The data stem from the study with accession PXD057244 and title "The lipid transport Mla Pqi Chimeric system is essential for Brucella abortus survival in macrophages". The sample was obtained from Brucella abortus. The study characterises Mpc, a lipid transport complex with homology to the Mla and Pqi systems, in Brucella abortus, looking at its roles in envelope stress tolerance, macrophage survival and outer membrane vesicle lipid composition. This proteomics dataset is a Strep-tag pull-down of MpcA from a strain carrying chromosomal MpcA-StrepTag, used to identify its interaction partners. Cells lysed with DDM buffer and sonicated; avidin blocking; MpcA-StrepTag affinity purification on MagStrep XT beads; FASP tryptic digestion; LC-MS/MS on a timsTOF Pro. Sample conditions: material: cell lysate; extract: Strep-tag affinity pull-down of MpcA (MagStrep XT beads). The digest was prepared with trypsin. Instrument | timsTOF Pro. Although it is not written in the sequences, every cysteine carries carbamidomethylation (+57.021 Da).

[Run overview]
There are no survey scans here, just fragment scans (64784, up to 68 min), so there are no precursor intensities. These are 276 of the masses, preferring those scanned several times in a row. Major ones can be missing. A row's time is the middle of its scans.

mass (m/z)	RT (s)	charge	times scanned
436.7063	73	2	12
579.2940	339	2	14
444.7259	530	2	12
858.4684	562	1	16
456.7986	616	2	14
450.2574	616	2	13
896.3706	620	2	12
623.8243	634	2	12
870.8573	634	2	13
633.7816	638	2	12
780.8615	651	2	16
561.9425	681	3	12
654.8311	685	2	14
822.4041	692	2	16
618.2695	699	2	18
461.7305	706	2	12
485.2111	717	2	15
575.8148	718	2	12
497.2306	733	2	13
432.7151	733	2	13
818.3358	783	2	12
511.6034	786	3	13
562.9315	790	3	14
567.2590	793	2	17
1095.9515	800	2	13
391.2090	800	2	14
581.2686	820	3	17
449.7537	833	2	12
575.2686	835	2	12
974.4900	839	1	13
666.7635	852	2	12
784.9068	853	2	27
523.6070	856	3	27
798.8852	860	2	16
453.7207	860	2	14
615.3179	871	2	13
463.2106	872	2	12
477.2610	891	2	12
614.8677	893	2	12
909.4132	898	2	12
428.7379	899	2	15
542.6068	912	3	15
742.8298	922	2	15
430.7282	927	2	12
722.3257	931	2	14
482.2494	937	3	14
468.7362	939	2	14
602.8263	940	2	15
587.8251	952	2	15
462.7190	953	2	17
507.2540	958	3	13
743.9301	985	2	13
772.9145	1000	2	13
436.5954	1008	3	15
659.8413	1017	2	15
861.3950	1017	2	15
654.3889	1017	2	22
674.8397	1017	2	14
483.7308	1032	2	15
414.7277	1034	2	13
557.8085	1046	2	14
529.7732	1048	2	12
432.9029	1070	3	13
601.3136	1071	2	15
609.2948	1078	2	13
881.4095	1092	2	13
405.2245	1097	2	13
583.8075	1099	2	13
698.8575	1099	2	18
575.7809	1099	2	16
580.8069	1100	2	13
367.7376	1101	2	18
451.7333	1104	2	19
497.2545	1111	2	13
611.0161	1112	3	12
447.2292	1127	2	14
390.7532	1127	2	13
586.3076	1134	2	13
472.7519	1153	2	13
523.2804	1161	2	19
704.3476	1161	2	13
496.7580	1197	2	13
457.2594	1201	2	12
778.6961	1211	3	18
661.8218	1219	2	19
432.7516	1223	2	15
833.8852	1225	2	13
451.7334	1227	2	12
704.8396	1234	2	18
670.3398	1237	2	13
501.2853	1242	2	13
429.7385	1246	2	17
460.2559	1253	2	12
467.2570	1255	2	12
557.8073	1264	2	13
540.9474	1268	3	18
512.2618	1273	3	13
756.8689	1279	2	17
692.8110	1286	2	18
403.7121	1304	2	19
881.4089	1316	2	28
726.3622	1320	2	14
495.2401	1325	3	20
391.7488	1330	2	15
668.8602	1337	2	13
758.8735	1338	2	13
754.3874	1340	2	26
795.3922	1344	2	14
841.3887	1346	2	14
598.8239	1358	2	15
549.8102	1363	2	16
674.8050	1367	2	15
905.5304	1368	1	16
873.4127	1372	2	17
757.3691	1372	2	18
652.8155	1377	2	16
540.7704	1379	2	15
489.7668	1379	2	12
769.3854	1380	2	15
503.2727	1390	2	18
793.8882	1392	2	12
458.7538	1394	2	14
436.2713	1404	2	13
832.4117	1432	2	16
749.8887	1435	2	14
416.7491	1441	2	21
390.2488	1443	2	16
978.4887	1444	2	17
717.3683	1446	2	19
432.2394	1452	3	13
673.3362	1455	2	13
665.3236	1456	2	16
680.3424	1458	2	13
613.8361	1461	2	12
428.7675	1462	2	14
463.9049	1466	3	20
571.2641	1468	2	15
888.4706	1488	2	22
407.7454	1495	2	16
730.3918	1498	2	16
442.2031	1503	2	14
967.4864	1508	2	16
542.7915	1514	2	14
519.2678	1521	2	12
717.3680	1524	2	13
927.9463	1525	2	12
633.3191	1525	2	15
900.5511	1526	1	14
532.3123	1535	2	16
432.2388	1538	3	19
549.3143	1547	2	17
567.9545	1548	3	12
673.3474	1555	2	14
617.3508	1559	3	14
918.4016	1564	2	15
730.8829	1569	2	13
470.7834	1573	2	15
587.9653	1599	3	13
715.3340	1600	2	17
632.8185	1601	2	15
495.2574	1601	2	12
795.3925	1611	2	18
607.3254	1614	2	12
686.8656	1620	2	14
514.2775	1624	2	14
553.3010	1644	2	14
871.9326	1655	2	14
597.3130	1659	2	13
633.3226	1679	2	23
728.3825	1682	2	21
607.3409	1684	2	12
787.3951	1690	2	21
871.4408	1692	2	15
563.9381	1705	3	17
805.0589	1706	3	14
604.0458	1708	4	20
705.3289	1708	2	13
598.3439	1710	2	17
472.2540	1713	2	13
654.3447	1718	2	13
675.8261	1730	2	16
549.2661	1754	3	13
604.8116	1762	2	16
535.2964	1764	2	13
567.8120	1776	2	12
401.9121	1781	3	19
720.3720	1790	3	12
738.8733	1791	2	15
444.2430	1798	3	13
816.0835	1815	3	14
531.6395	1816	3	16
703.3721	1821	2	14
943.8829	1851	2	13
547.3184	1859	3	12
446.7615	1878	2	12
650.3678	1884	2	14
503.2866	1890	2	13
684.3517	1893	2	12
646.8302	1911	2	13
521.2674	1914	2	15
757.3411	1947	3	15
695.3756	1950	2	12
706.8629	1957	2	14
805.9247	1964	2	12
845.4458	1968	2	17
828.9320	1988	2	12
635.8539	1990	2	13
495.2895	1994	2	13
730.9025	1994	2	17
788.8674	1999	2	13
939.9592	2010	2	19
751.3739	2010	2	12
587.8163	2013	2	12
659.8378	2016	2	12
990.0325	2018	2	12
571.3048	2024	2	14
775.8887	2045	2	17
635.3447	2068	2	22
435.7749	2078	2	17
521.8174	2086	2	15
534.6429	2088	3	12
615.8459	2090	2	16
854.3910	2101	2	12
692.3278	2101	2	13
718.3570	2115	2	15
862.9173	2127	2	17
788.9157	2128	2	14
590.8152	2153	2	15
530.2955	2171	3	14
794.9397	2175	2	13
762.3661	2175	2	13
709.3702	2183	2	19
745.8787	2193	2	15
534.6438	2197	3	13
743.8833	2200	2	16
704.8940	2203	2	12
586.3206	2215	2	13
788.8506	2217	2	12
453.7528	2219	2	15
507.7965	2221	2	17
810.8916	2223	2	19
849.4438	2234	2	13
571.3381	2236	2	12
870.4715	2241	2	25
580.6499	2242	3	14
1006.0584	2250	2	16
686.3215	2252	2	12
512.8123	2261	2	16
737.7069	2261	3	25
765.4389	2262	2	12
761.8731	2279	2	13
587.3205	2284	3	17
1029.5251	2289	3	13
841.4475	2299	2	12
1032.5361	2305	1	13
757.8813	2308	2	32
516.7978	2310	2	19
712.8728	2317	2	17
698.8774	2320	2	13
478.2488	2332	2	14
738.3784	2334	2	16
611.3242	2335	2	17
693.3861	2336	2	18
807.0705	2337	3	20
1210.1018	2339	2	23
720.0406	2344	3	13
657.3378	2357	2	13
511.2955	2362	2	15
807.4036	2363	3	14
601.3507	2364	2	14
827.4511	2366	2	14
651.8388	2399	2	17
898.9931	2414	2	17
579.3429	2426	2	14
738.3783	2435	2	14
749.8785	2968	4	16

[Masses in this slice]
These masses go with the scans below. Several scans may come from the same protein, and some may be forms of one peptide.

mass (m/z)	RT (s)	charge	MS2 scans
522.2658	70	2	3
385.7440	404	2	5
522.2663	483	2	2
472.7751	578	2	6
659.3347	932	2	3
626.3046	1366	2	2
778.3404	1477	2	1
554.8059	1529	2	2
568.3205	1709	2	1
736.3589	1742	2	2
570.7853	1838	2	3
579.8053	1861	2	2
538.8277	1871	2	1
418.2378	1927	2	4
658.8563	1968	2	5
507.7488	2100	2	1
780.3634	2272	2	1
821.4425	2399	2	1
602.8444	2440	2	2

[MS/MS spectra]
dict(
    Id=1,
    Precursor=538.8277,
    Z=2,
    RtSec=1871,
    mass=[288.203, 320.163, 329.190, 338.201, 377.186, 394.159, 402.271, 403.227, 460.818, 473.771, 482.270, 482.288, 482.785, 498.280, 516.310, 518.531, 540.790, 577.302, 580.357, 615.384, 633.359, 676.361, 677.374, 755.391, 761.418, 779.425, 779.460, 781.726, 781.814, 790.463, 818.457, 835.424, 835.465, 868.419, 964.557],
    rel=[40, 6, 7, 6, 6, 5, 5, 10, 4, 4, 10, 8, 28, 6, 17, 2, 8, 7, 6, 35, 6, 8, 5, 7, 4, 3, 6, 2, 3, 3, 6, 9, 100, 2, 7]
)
Best match: LKGYVLDLR
Probability correct: 99%
Peak labels: y_2 (288.203) | internal GYV (320.163) | y_3 (403.227) | y_8-17^2+ (473.771) | y_8^2+ (482.288) | y_4 (516.310) | y_5 (615.384) | y_6-17 (761.418) | y_7 (835.465)

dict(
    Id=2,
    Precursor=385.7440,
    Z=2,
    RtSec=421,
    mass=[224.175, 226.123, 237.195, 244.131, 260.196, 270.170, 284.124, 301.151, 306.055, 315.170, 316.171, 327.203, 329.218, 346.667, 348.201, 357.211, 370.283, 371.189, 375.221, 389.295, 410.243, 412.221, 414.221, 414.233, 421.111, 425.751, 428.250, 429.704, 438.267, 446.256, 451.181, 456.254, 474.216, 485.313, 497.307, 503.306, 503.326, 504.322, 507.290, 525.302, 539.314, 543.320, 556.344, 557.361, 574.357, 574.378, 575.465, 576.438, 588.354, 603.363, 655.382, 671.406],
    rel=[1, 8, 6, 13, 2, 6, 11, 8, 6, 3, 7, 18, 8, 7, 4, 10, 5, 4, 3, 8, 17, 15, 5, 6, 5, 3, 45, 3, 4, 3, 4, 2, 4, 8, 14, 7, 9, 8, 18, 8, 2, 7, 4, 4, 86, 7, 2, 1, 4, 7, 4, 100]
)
Best match: VPADKLK
Probability correct: 90%
Peak labels: internal DK (244.131) | y_2 (260.196) | internal PAD (284.124) | y_6-18^2+ (327.203) | internal DKL (357.211) | y_3-18 (370.283) | internal PADK (412.221) | internal ADKL (428.250) | y_4-18 (485.313) | y_4 (503.326) | internal PADKL (525.302) | y_5-18 (556.344) | y_5 (574.357) | y_6 (671.406)

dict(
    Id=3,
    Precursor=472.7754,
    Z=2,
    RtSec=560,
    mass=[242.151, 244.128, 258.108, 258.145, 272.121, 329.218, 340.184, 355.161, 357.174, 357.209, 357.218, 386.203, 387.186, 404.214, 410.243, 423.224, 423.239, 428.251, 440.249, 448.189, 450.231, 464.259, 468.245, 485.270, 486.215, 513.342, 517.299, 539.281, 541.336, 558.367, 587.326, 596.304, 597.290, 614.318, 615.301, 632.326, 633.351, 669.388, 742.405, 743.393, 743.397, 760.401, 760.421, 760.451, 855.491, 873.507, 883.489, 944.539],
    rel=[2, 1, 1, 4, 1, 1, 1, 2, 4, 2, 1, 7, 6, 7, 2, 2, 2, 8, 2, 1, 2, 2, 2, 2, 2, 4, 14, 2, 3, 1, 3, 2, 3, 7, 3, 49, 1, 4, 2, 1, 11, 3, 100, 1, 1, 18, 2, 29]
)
Best match: AIKDIQEK
Probability correct: 99%
Peak labels: internal IQ (242.151) | internal KD (244.128) | internal QE (258.108) | y_2-18 (258.145) | y_3-18 (386.203) | y_3-17 (387.186) | y_3 (404.214) | b_4-18 (410.243) | b_4 (428.251) | prec-17^2+ (464.259) | internal KDIQ (485.270) | a_5 (513.342) | y_4 (517.299) | b_5 (541.336) | y_5-18 (614.318) | y_5-17 (615.301) | y_5 (632.326) | b_6 (669.388) | y_6-18 (742.405) | y_6-17 (743.393) | y_6 (760.421) | y_7-18 (855.491) | y_7 (873.507) | prec (944.539)

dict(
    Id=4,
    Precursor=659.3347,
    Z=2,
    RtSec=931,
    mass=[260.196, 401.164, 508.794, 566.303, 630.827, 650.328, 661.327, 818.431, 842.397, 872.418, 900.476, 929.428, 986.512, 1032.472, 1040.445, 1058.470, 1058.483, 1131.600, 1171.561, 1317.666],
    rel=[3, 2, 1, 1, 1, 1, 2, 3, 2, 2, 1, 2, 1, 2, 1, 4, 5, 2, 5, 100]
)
Best match: GEDVVRGESELK
Probability correct: 99%
Peak labels: y_2 (260.196) | b_4 (401.164) | y_9^2+ (508.794) | y_10^2+ (566.303) | y_11^2+ (630.827) | prec-18^2+ (650.328) | y_7 (818.431) | b_8 (842.397) | y_8-17 (900.476) | b_9 (929.428) | b_10-18 (1040.445) | b_10 (1058.470) | y_10 (1131.600) | b_11 (1171.561) | prec (1317.666)

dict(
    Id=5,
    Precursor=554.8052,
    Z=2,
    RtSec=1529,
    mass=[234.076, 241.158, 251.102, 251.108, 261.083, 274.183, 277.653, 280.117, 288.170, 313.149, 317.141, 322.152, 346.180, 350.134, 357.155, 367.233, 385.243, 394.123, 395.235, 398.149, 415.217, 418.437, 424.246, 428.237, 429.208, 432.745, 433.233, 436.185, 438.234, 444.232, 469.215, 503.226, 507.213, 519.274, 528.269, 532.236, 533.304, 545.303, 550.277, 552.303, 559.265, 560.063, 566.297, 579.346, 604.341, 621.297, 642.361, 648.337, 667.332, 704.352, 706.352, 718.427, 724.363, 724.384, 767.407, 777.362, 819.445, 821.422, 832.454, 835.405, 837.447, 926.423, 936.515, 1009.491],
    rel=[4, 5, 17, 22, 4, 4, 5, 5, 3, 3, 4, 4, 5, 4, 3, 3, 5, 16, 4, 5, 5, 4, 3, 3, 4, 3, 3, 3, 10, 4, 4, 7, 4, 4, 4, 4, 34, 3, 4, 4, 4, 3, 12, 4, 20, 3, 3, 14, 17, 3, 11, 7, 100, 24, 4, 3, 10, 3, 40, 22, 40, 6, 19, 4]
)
Best match: ATVLGTQSFGK
Probability correct: 99%
Peak labels: b_4-18 (367.233) | b_4 (385.243) | y_4 (438.234) | y_5 (566.297) | y_7-18 (706.352) | y_7 (724.363) | y_8 (837.447) | y_9 (936.515)

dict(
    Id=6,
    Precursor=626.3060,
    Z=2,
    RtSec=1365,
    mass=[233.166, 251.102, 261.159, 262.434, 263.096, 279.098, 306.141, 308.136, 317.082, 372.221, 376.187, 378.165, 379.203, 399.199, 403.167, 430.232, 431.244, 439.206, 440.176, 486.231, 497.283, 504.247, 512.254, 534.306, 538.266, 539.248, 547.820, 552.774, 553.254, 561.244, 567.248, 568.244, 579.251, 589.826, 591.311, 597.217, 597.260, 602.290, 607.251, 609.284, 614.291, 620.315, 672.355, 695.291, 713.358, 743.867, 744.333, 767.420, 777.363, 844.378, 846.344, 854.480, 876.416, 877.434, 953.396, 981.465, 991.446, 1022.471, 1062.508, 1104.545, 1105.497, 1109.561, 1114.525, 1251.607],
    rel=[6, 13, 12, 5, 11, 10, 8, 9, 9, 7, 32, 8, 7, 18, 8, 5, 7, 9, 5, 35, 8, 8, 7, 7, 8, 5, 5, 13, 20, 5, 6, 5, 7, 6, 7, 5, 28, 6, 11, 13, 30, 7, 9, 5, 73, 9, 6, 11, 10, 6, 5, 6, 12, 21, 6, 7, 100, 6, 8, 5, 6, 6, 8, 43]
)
Best match: FLDYVQSHDK
Probability correct: 99%
Peak labels: a_2 (233.166) | internal DY-28 (251.102) | b_2 (261.159) | internal DY (279.098) | b_3 (376.187) | internal DYV (378.165) | y_3 (399.199) | y_4 (486.231) | b_4 (539.248) | y_9^2+ (552.774) | b_9^2+ (553.254) | y_5-17 (597.260) | y_5 (614.291) | b_5-18 (620.315) | y_6 (713.358) | y_7 (876.416) | y_8 (991.446) | y_9 (1104.545) | b_9 (1105.497) | prec (1251.607)

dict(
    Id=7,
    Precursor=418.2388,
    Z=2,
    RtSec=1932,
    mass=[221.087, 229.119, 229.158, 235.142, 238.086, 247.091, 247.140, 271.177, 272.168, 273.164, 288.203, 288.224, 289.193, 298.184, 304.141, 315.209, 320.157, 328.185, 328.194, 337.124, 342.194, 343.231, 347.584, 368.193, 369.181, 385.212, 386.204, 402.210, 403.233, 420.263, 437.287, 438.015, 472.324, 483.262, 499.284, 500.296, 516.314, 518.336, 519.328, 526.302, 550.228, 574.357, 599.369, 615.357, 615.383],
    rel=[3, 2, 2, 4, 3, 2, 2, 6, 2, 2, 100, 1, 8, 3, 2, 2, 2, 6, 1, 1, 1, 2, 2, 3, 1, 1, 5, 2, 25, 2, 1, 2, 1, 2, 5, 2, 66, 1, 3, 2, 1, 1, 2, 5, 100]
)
Compared with scan 1, this peptide measures about 241.18 Da lighter. The peaks in common include that scan's y_2, y_3, y_4 and y_5.
Best match: GYVLDLR
Probability correct: 99%
Peak labels: internal LD (229.119) | y_2-17 (271.177) | y_2 (288.203) | b_3 (320.157) | internal VLD (328.185) | y_3-17 (386.204) | y_3 (403.233) | y_4-17 (499.284) | y_4 (516.314) | y_5 (615.383)

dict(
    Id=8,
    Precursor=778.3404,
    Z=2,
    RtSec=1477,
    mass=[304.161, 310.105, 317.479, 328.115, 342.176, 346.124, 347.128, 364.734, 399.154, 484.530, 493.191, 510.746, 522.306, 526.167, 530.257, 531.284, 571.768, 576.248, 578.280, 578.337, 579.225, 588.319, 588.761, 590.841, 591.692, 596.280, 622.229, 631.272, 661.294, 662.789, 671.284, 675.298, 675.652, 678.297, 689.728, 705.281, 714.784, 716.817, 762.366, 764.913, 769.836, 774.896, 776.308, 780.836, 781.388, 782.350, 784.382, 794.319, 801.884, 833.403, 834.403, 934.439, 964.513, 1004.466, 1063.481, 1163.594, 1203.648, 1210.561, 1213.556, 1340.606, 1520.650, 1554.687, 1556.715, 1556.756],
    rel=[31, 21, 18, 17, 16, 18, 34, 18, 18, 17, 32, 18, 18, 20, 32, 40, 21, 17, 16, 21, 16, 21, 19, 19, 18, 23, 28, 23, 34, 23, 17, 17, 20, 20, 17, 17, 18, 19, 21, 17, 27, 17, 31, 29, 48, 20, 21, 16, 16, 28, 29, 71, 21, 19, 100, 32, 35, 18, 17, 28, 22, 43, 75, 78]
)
Best match: DTEFETACAQVER
Probability correct: 99%
Peak labels: y_2 (304.161) | b_3-18 (328.115) | b_3 (346.124) | b_4 (493.191) | y_4 (531.284) | b_5 (622.229) | y_11-18^2+ (661.294) | b_6-18 (705.281) | b_7-18 (776.308) | b_7 (794.319) | y_7 (833.403) | y_7 isotope (834.403) | y_8 (934.439) | y_9 (1063.481) | y_10 (1210.561)

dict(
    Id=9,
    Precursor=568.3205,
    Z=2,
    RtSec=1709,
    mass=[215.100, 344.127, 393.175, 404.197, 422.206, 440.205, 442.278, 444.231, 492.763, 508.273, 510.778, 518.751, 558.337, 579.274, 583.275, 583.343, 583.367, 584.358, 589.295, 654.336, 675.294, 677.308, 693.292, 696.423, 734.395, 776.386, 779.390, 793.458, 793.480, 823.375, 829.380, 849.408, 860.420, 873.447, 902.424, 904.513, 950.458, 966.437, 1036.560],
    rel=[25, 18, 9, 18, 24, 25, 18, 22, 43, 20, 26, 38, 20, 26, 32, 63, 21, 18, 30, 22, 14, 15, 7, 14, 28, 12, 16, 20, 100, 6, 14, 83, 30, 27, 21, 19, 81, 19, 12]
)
Best match: VDQPLPPELK
Probability correct: 99%
Peak labels: b_2 (215.100) | b_4-18 (422.206) | b_4 (440.205) | y_5 (583.343) | y_6 (696.423) | y_7 (793.480) | y_8-17 (904.513) | y_9 (1036.560)

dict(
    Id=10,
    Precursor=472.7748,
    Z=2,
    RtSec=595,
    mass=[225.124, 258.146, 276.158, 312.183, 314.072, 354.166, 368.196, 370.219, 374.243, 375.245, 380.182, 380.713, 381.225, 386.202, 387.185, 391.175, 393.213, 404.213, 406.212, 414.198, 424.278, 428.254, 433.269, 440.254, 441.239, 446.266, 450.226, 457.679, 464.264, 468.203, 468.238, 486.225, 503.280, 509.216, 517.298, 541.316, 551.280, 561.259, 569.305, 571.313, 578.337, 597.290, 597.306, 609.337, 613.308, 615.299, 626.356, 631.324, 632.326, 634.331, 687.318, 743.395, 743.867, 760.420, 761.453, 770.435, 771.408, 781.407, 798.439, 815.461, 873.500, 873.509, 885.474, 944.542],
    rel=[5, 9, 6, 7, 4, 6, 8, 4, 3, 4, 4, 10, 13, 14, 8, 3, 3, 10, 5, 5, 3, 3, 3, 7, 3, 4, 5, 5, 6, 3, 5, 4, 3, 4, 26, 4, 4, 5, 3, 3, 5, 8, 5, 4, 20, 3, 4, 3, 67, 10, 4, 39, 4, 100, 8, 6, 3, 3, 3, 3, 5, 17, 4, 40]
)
Same precursor as scan 3. Shared peaks include scan 3's b_4, y_3, y_4, y_5, y_6 and y_7.
Best match: AIKDIQEK
Probability correct: 99%
Peak labels: y_2-18 (258.146) | y_2 (276.158) | y_6^2+ (380.713) | y_3-18 (386.202) | y_3-17 (387.185) | y_3 (404.213) | b_4 (428.254) | prec-17^2+ (464.264) | y_4 (517.298) | y_5-17 (615.299) | y_5 (632.326) | y_6-17 (743.395) | y_6 (760.420) | b_7-17 (781.407) | b_7 (798.439) | y_7 (873.500) | prec (944.542)

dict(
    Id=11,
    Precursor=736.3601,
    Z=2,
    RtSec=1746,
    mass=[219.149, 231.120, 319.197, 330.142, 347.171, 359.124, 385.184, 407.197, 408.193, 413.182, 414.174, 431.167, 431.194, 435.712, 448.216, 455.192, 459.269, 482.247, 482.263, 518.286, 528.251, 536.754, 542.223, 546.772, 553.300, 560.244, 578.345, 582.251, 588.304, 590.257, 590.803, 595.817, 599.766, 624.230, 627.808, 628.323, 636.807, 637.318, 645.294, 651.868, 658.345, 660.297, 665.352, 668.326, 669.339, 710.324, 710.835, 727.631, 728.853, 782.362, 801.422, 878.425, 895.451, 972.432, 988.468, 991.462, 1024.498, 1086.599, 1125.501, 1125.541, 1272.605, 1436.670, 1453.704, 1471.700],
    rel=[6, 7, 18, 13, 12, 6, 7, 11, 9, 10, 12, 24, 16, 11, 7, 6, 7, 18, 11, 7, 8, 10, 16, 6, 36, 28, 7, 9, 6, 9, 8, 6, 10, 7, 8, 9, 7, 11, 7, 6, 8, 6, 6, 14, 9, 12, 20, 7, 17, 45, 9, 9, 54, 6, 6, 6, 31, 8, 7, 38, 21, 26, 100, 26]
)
Best match: QAFTELNDAYTAK
Probability correct: 99%
Peak labels: y_3 (319.197) | b_3-17 (330.142) | b_3 (347.171) | b_4-17 (431.194) | b_4 (448.216) | y_4 (482.263) | y_5 (553.300) | b_5-17 (560.244) | y_11-18^2+ (627.808) | y_11^2+ (636.807) | y_6 (668.326) | y_7 (782.362) | y_8-17 (878.425) | y_8 (895.451) | b_9-18 (972.432) | y_9 (1024.498) | y_10 (1125.541) | y_11 (1272.605) | prec (1471.700)

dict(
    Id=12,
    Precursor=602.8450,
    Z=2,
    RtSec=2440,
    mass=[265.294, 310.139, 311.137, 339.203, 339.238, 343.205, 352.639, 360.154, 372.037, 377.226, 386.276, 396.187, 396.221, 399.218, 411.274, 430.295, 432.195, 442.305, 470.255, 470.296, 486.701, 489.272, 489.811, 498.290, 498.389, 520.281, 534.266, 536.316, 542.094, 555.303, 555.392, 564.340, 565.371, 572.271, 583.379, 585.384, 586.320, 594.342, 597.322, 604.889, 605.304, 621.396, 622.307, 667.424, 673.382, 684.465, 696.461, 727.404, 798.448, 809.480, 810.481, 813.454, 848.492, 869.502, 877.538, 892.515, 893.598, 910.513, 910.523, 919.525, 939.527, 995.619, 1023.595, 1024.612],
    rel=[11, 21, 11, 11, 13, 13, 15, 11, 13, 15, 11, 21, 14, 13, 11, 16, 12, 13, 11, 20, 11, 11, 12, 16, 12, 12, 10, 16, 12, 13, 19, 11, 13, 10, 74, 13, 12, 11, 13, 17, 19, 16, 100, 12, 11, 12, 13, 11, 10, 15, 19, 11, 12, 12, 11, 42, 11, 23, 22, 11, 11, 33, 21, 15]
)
Best match: LKDILPETLY
Probability correct: 99%
Peak labels: b_3-18 (339.203) | y_3 (396.221) | a_4 (442.305) | b_4 (470.296) | b_5-18 (565.371) | b_5 (583.379) | prec-17^2+ (594.342) | y_5 (622.307) | b_7 (809.480) | y_7 (848.492) | b_8-18 (892.515) | b_8 (910.523) | b_9 (1023.595)

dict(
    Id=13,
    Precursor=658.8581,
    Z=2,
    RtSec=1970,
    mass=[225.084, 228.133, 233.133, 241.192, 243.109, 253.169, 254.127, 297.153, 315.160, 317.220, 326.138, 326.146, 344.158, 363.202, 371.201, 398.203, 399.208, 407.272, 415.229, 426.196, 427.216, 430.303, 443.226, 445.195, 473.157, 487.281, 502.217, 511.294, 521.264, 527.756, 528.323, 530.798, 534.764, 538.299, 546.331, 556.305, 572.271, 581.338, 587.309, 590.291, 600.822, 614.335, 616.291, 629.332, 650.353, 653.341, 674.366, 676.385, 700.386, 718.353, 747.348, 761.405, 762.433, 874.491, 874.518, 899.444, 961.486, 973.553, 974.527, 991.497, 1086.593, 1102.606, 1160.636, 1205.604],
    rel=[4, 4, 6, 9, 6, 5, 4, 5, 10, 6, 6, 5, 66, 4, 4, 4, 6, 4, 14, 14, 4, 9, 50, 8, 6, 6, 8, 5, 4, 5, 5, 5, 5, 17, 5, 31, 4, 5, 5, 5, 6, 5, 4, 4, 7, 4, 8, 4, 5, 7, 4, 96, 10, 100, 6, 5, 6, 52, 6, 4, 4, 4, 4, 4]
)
Best match: unknown

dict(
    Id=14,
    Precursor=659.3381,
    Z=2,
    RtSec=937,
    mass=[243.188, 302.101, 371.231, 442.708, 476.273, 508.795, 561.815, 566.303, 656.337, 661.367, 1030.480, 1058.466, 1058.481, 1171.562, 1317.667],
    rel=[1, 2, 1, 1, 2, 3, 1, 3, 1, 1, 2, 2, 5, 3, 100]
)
Same precursor as scan 4 and at about the same time. The peaks in common include scan 4's b_10, b_11, y_9^2+ and y_10^2+.
Best match: GEDVVRGESELK
Probability correct: 90%
Peak labels: b_3 (302.101) | y_3-18 (371.231) | y_4 (476.273) | y_9^2+ (508.795) | y_10^2+ (566.303) | b_6 (656.337) | a_10 (1030.480) | b_10 (1058.481) | b_11 (1171.562) | prec (1317.667)

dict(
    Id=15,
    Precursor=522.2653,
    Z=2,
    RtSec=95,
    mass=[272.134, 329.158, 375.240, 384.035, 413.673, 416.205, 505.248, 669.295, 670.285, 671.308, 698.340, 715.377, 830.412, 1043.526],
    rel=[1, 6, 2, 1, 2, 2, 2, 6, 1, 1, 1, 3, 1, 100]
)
Best match: GRDPQDVTR
Probability correct: 90%
Peak labels: b_3 (329.158) | y_3 (375.240) | b_6 (669.295) | y_6-17 (698.340) | y_6 (715.377) | y_7 (830.412) | prec (1043.526)

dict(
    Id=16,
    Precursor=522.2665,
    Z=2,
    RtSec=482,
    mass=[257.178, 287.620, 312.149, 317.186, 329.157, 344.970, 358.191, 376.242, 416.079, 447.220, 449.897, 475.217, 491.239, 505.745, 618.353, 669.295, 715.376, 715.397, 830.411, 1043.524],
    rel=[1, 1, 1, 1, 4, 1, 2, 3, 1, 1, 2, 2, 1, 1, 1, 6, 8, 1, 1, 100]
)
The same precursor as scan 15, but 6 min later. Shared peaks include scan 15's b_3, b_6, y_6 and y_7.
Best match: GRDPQDVTR
Probability correct: 90%
Peak labels: b_3 (329.157) | y_6^2+ (358.191) | b_6 (669.295) | y_6 (715.376) | y_7 (830.411) | prec (1043.524)

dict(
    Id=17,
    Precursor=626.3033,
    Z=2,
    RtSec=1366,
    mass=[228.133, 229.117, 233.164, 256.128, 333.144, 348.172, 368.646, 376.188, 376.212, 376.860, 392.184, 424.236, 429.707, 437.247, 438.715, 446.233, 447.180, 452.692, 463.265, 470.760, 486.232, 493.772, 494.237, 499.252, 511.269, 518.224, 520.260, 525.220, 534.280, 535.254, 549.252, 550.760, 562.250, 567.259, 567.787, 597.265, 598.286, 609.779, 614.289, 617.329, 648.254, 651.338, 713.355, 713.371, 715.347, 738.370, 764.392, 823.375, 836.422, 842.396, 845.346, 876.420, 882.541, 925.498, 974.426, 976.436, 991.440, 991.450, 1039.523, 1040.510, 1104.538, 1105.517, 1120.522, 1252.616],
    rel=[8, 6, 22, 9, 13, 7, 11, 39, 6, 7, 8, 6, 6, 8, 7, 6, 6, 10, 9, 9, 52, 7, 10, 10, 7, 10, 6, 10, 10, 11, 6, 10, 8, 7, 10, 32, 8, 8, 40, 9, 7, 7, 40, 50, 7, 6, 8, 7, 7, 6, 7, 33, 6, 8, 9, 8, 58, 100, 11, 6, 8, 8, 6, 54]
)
The same precursor as scan 6 and at about the same time. Recurring here: that scan's b_3, y_4, y_5, y_6, y_7, y_8 and y_9.
Best match: FLDYVQSHDK
Probability correct: 99%
Peak labels: internal VQ (228.133) | internal LD (229.117) | a_2 (233.164) | b_3 (376.188) | internal LDY (392.184) | y_7-18^2+ (429.707) | y_7^2+ (438.715) | y_4 (486.232) | y_5-17 (597.265) | y_5 (614.289) | y_6 (713.355) | y_7 (876.420) | y_8-17 (974.426) | y_8 (991.450) | y_9 (1104.538)

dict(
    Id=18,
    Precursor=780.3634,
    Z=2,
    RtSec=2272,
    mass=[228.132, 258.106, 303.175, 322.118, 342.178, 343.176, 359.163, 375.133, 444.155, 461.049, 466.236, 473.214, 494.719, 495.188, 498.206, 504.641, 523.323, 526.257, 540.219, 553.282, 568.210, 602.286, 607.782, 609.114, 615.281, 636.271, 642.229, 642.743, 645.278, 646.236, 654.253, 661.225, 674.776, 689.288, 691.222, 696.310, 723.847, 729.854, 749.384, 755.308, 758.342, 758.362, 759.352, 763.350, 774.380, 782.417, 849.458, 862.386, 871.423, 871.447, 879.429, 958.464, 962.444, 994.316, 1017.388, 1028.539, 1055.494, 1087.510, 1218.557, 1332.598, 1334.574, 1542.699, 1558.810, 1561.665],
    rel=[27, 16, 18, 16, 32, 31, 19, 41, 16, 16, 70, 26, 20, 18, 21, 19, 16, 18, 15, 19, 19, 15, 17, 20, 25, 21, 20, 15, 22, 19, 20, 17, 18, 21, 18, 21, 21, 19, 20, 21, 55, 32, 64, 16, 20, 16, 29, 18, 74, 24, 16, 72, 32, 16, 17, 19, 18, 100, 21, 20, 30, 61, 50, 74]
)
Best match: NLNMESIYEYGAR
Probability correct: 99%
Peak labels: b_2 (228.132) | y_3 (303.175) | b_3 (342.178) | internal NME (375.133) | y_4 (466.236) | b_4 (473.214) | b_6 (689.288) | y_6 (758.342) | y_7 (871.423) | y_8 (958.464) | y_9 (1087.510) | y_10 (1218.557) | y_11 (1332.598)

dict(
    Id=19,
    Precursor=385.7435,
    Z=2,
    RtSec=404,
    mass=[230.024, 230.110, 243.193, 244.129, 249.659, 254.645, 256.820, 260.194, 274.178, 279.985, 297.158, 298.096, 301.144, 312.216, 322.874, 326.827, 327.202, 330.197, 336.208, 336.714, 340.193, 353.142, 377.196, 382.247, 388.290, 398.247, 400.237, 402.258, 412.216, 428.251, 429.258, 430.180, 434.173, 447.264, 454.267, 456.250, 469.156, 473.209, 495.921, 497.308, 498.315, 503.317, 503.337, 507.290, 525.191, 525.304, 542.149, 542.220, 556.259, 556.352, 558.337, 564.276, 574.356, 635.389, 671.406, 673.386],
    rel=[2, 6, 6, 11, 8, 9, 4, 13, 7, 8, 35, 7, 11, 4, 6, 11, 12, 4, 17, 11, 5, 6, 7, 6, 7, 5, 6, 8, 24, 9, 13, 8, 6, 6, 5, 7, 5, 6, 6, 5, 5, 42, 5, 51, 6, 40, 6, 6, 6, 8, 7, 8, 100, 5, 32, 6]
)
Same precursor as scan 2 and at about the same time. The peaks in common include that scan's y_2, y_4, y_5 and y_6.
Best match: VPADKLK
Probability correct: 99%
Peak labels: y_2 (260.194) | y_6-18^2+ (327.202) | y_6^2+ (336.208) | y_3 (388.290) | internal PADK (412.216) | internal ADKL (428.251) | y_4 (503.317) | internal PADKL (525.304) | y_5 (574.356) | y_6 (671.406)

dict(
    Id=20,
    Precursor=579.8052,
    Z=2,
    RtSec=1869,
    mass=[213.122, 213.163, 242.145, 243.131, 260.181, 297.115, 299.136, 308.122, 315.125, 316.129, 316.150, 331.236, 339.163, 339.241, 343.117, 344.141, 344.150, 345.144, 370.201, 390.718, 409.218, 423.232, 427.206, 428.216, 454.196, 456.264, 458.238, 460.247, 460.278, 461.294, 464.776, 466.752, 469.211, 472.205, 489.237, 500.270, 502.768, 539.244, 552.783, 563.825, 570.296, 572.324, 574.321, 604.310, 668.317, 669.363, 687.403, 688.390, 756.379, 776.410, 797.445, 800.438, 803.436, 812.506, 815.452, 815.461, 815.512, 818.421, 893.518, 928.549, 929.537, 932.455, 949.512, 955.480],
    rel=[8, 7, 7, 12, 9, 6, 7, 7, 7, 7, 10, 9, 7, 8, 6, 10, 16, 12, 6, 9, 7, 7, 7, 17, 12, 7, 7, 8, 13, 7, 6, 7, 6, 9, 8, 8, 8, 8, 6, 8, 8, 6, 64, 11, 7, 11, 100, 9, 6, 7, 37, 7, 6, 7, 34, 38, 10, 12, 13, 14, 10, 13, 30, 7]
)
Best match: DDLQLNEALK
Probability correct: 99%
Peak labels: a_3 (316.150) | y_3 (331.236) | b_3 (344.141) | internal LNEA (428.216) | b_4-18 (454.196) | y_8-17^2+ (456.264) | y_4 (460.278) | y_8^2+ (464.776) | b_4 (472.205) | y_5 (574.321) | y_6 (687.403) | y_7-18 (797.445) | y_7 (815.461) | y_8 (928.549)

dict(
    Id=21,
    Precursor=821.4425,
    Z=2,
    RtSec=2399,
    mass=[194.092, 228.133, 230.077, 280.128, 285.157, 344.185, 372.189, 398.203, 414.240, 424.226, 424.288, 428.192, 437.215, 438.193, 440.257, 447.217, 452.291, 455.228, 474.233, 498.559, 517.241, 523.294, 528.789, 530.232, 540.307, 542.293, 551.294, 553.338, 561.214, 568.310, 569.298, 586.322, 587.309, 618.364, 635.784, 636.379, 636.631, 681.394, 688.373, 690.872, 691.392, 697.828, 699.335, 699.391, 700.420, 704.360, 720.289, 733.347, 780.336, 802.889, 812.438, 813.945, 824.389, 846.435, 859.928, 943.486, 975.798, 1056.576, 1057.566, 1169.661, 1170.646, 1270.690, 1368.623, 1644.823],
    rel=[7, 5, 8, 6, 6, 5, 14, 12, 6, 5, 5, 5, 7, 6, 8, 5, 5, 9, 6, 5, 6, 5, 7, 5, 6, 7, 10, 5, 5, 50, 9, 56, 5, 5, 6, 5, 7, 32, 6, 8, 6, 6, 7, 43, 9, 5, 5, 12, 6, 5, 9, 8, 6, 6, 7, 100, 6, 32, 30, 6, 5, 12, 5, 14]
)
Best match: GSVQTIIPLGEN(deam)GSLR
Probability correct: 80%
Peak labels: internal VQ (228.133) | b_4 (372.189) | y_4-18 (414.240) | b_5-18 (455.228) | y_10^2+ (528.789) | b_6-18 (568.310) | b_6-17 (569.298) | b_6 (586.322) | b_7-18 (681.394) | y_13-18^2+ (690.872) | y_7 (733.347) | prec-18^2+ (812.438) | y_8 (846.435) | y_9 (943.486) | y_10 (1056.576) | y_11 (1169.661) | y_12 (1270.690)

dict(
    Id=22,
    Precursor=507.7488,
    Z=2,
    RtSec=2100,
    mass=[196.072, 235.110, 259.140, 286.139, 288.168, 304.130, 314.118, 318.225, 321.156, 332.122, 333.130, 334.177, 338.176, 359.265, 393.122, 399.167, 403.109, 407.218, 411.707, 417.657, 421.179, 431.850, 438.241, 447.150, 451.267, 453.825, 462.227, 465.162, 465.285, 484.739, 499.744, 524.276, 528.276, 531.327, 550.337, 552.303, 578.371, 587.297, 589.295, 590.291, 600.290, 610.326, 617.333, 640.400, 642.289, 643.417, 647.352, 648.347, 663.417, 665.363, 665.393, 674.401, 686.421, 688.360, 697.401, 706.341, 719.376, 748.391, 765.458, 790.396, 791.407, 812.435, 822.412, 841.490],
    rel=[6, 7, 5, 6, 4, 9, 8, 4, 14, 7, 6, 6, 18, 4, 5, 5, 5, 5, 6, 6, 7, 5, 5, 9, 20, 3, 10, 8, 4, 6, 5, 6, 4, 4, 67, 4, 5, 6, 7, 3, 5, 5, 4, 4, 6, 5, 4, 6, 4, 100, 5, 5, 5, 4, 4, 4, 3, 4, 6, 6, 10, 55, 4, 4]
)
Best match: DSFDVLYR
Probability correct: 99%
Peak labels: internal SF (235.110) | y_2-17 (321.156) | b_3-18 (332.122) | b_4-18 (447.150) | y_3 (451.267) | b_4 (465.162) | y_4 (550.337) | y_5-18 (647.352) | y_5 (665.363) | y_6 (812.435)

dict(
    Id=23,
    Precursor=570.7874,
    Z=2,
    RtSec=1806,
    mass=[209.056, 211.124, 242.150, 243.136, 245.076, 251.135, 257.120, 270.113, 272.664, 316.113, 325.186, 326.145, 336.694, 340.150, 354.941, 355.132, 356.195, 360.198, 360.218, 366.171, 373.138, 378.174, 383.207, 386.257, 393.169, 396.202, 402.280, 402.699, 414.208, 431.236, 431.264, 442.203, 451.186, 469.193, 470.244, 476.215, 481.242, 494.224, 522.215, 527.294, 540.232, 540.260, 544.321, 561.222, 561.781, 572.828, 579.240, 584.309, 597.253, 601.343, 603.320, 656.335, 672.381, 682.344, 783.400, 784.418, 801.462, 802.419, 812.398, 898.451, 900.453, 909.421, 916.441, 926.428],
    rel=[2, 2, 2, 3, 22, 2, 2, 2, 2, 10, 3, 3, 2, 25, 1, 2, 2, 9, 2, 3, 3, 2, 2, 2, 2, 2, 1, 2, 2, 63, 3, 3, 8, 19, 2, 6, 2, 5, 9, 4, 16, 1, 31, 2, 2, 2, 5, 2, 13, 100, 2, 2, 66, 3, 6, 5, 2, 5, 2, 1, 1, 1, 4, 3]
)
Best match: no confident match

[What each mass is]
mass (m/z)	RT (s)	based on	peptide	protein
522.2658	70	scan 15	GRDPQDVTR	Carboxyl-terminal protease (Q57B53)
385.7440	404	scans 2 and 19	VPADKLK	Carboxyl-terminal protease (Q57B53)
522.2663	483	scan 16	GRDPQDVTR	Carboxyl-terminal protease (Q57B53)
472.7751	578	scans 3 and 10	AIKDIQEK	Carboxyl-terminal protease (Q57B53)
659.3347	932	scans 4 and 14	GEDVVRGESELK	Carboxyl-terminal protease (Q57B53)
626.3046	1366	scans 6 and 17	FLDYVQSHDK	Chitooligosaccharide deacetylase (Q57F13)
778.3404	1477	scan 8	DTEFETACAQVER	Chitooligosaccharide deacetylase (Q57F13)
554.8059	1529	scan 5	ATVLGTQSFGK	Carboxyl-terminal protease (Q57B53)
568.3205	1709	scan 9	VDQPLPPELK	Carboxyl-terminal protease (Q57B53)
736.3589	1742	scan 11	QAFTELNDAYTAK	Chitooligosaccharide deacetylase (Q57F13)
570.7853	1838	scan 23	unassigned	-
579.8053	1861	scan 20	DDLQLNEALK	Carboxyl-terminal protease (Q57B53)
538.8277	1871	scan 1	LKGYVLDLR	Carboxyl-terminal protease (Q57B53)
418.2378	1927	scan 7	GYVLDLR	Carboxyl-terminal protease (Q57B53)
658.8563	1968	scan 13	unassigned	-
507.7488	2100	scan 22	DSFDVLYR	Chitooligosaccharide deacetylase (Q57F13)
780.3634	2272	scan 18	NLNMESIYEYGAR	Chitooligosaccharide deacetylase (Q57F13)
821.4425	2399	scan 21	GSVQTIIPLGEN(deam)GSLR (uncertain)	Carboxyl-terminal protease (Q57B53), if the peptide is right
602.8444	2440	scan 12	LKDILPETLY	Chitooligosaccharide deacetylase (Q57F13)

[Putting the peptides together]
- Scans 1, 2, 3, 4, 5, 7, 9, 10, 14, 15, 16, 19 and 20: 9 peptides of Carboxyl-terminal protease (BruAb1_1816, Q57B53). These scans cover residues 219-240, 268-276, 315-325, 366-387 and 412-421 of its 442 residues. Scan 21 may belong here too.
- Scans 6, 8, 11, 12, 17, 18 and 22: 6 peptides of Chitooligosaccharide deacetylase (BruAb1_0373, Q57F13). These scans cover residues 66-78, 234-241, 272-281, 406-418, 448-460 and 466-475 of its 475 residues.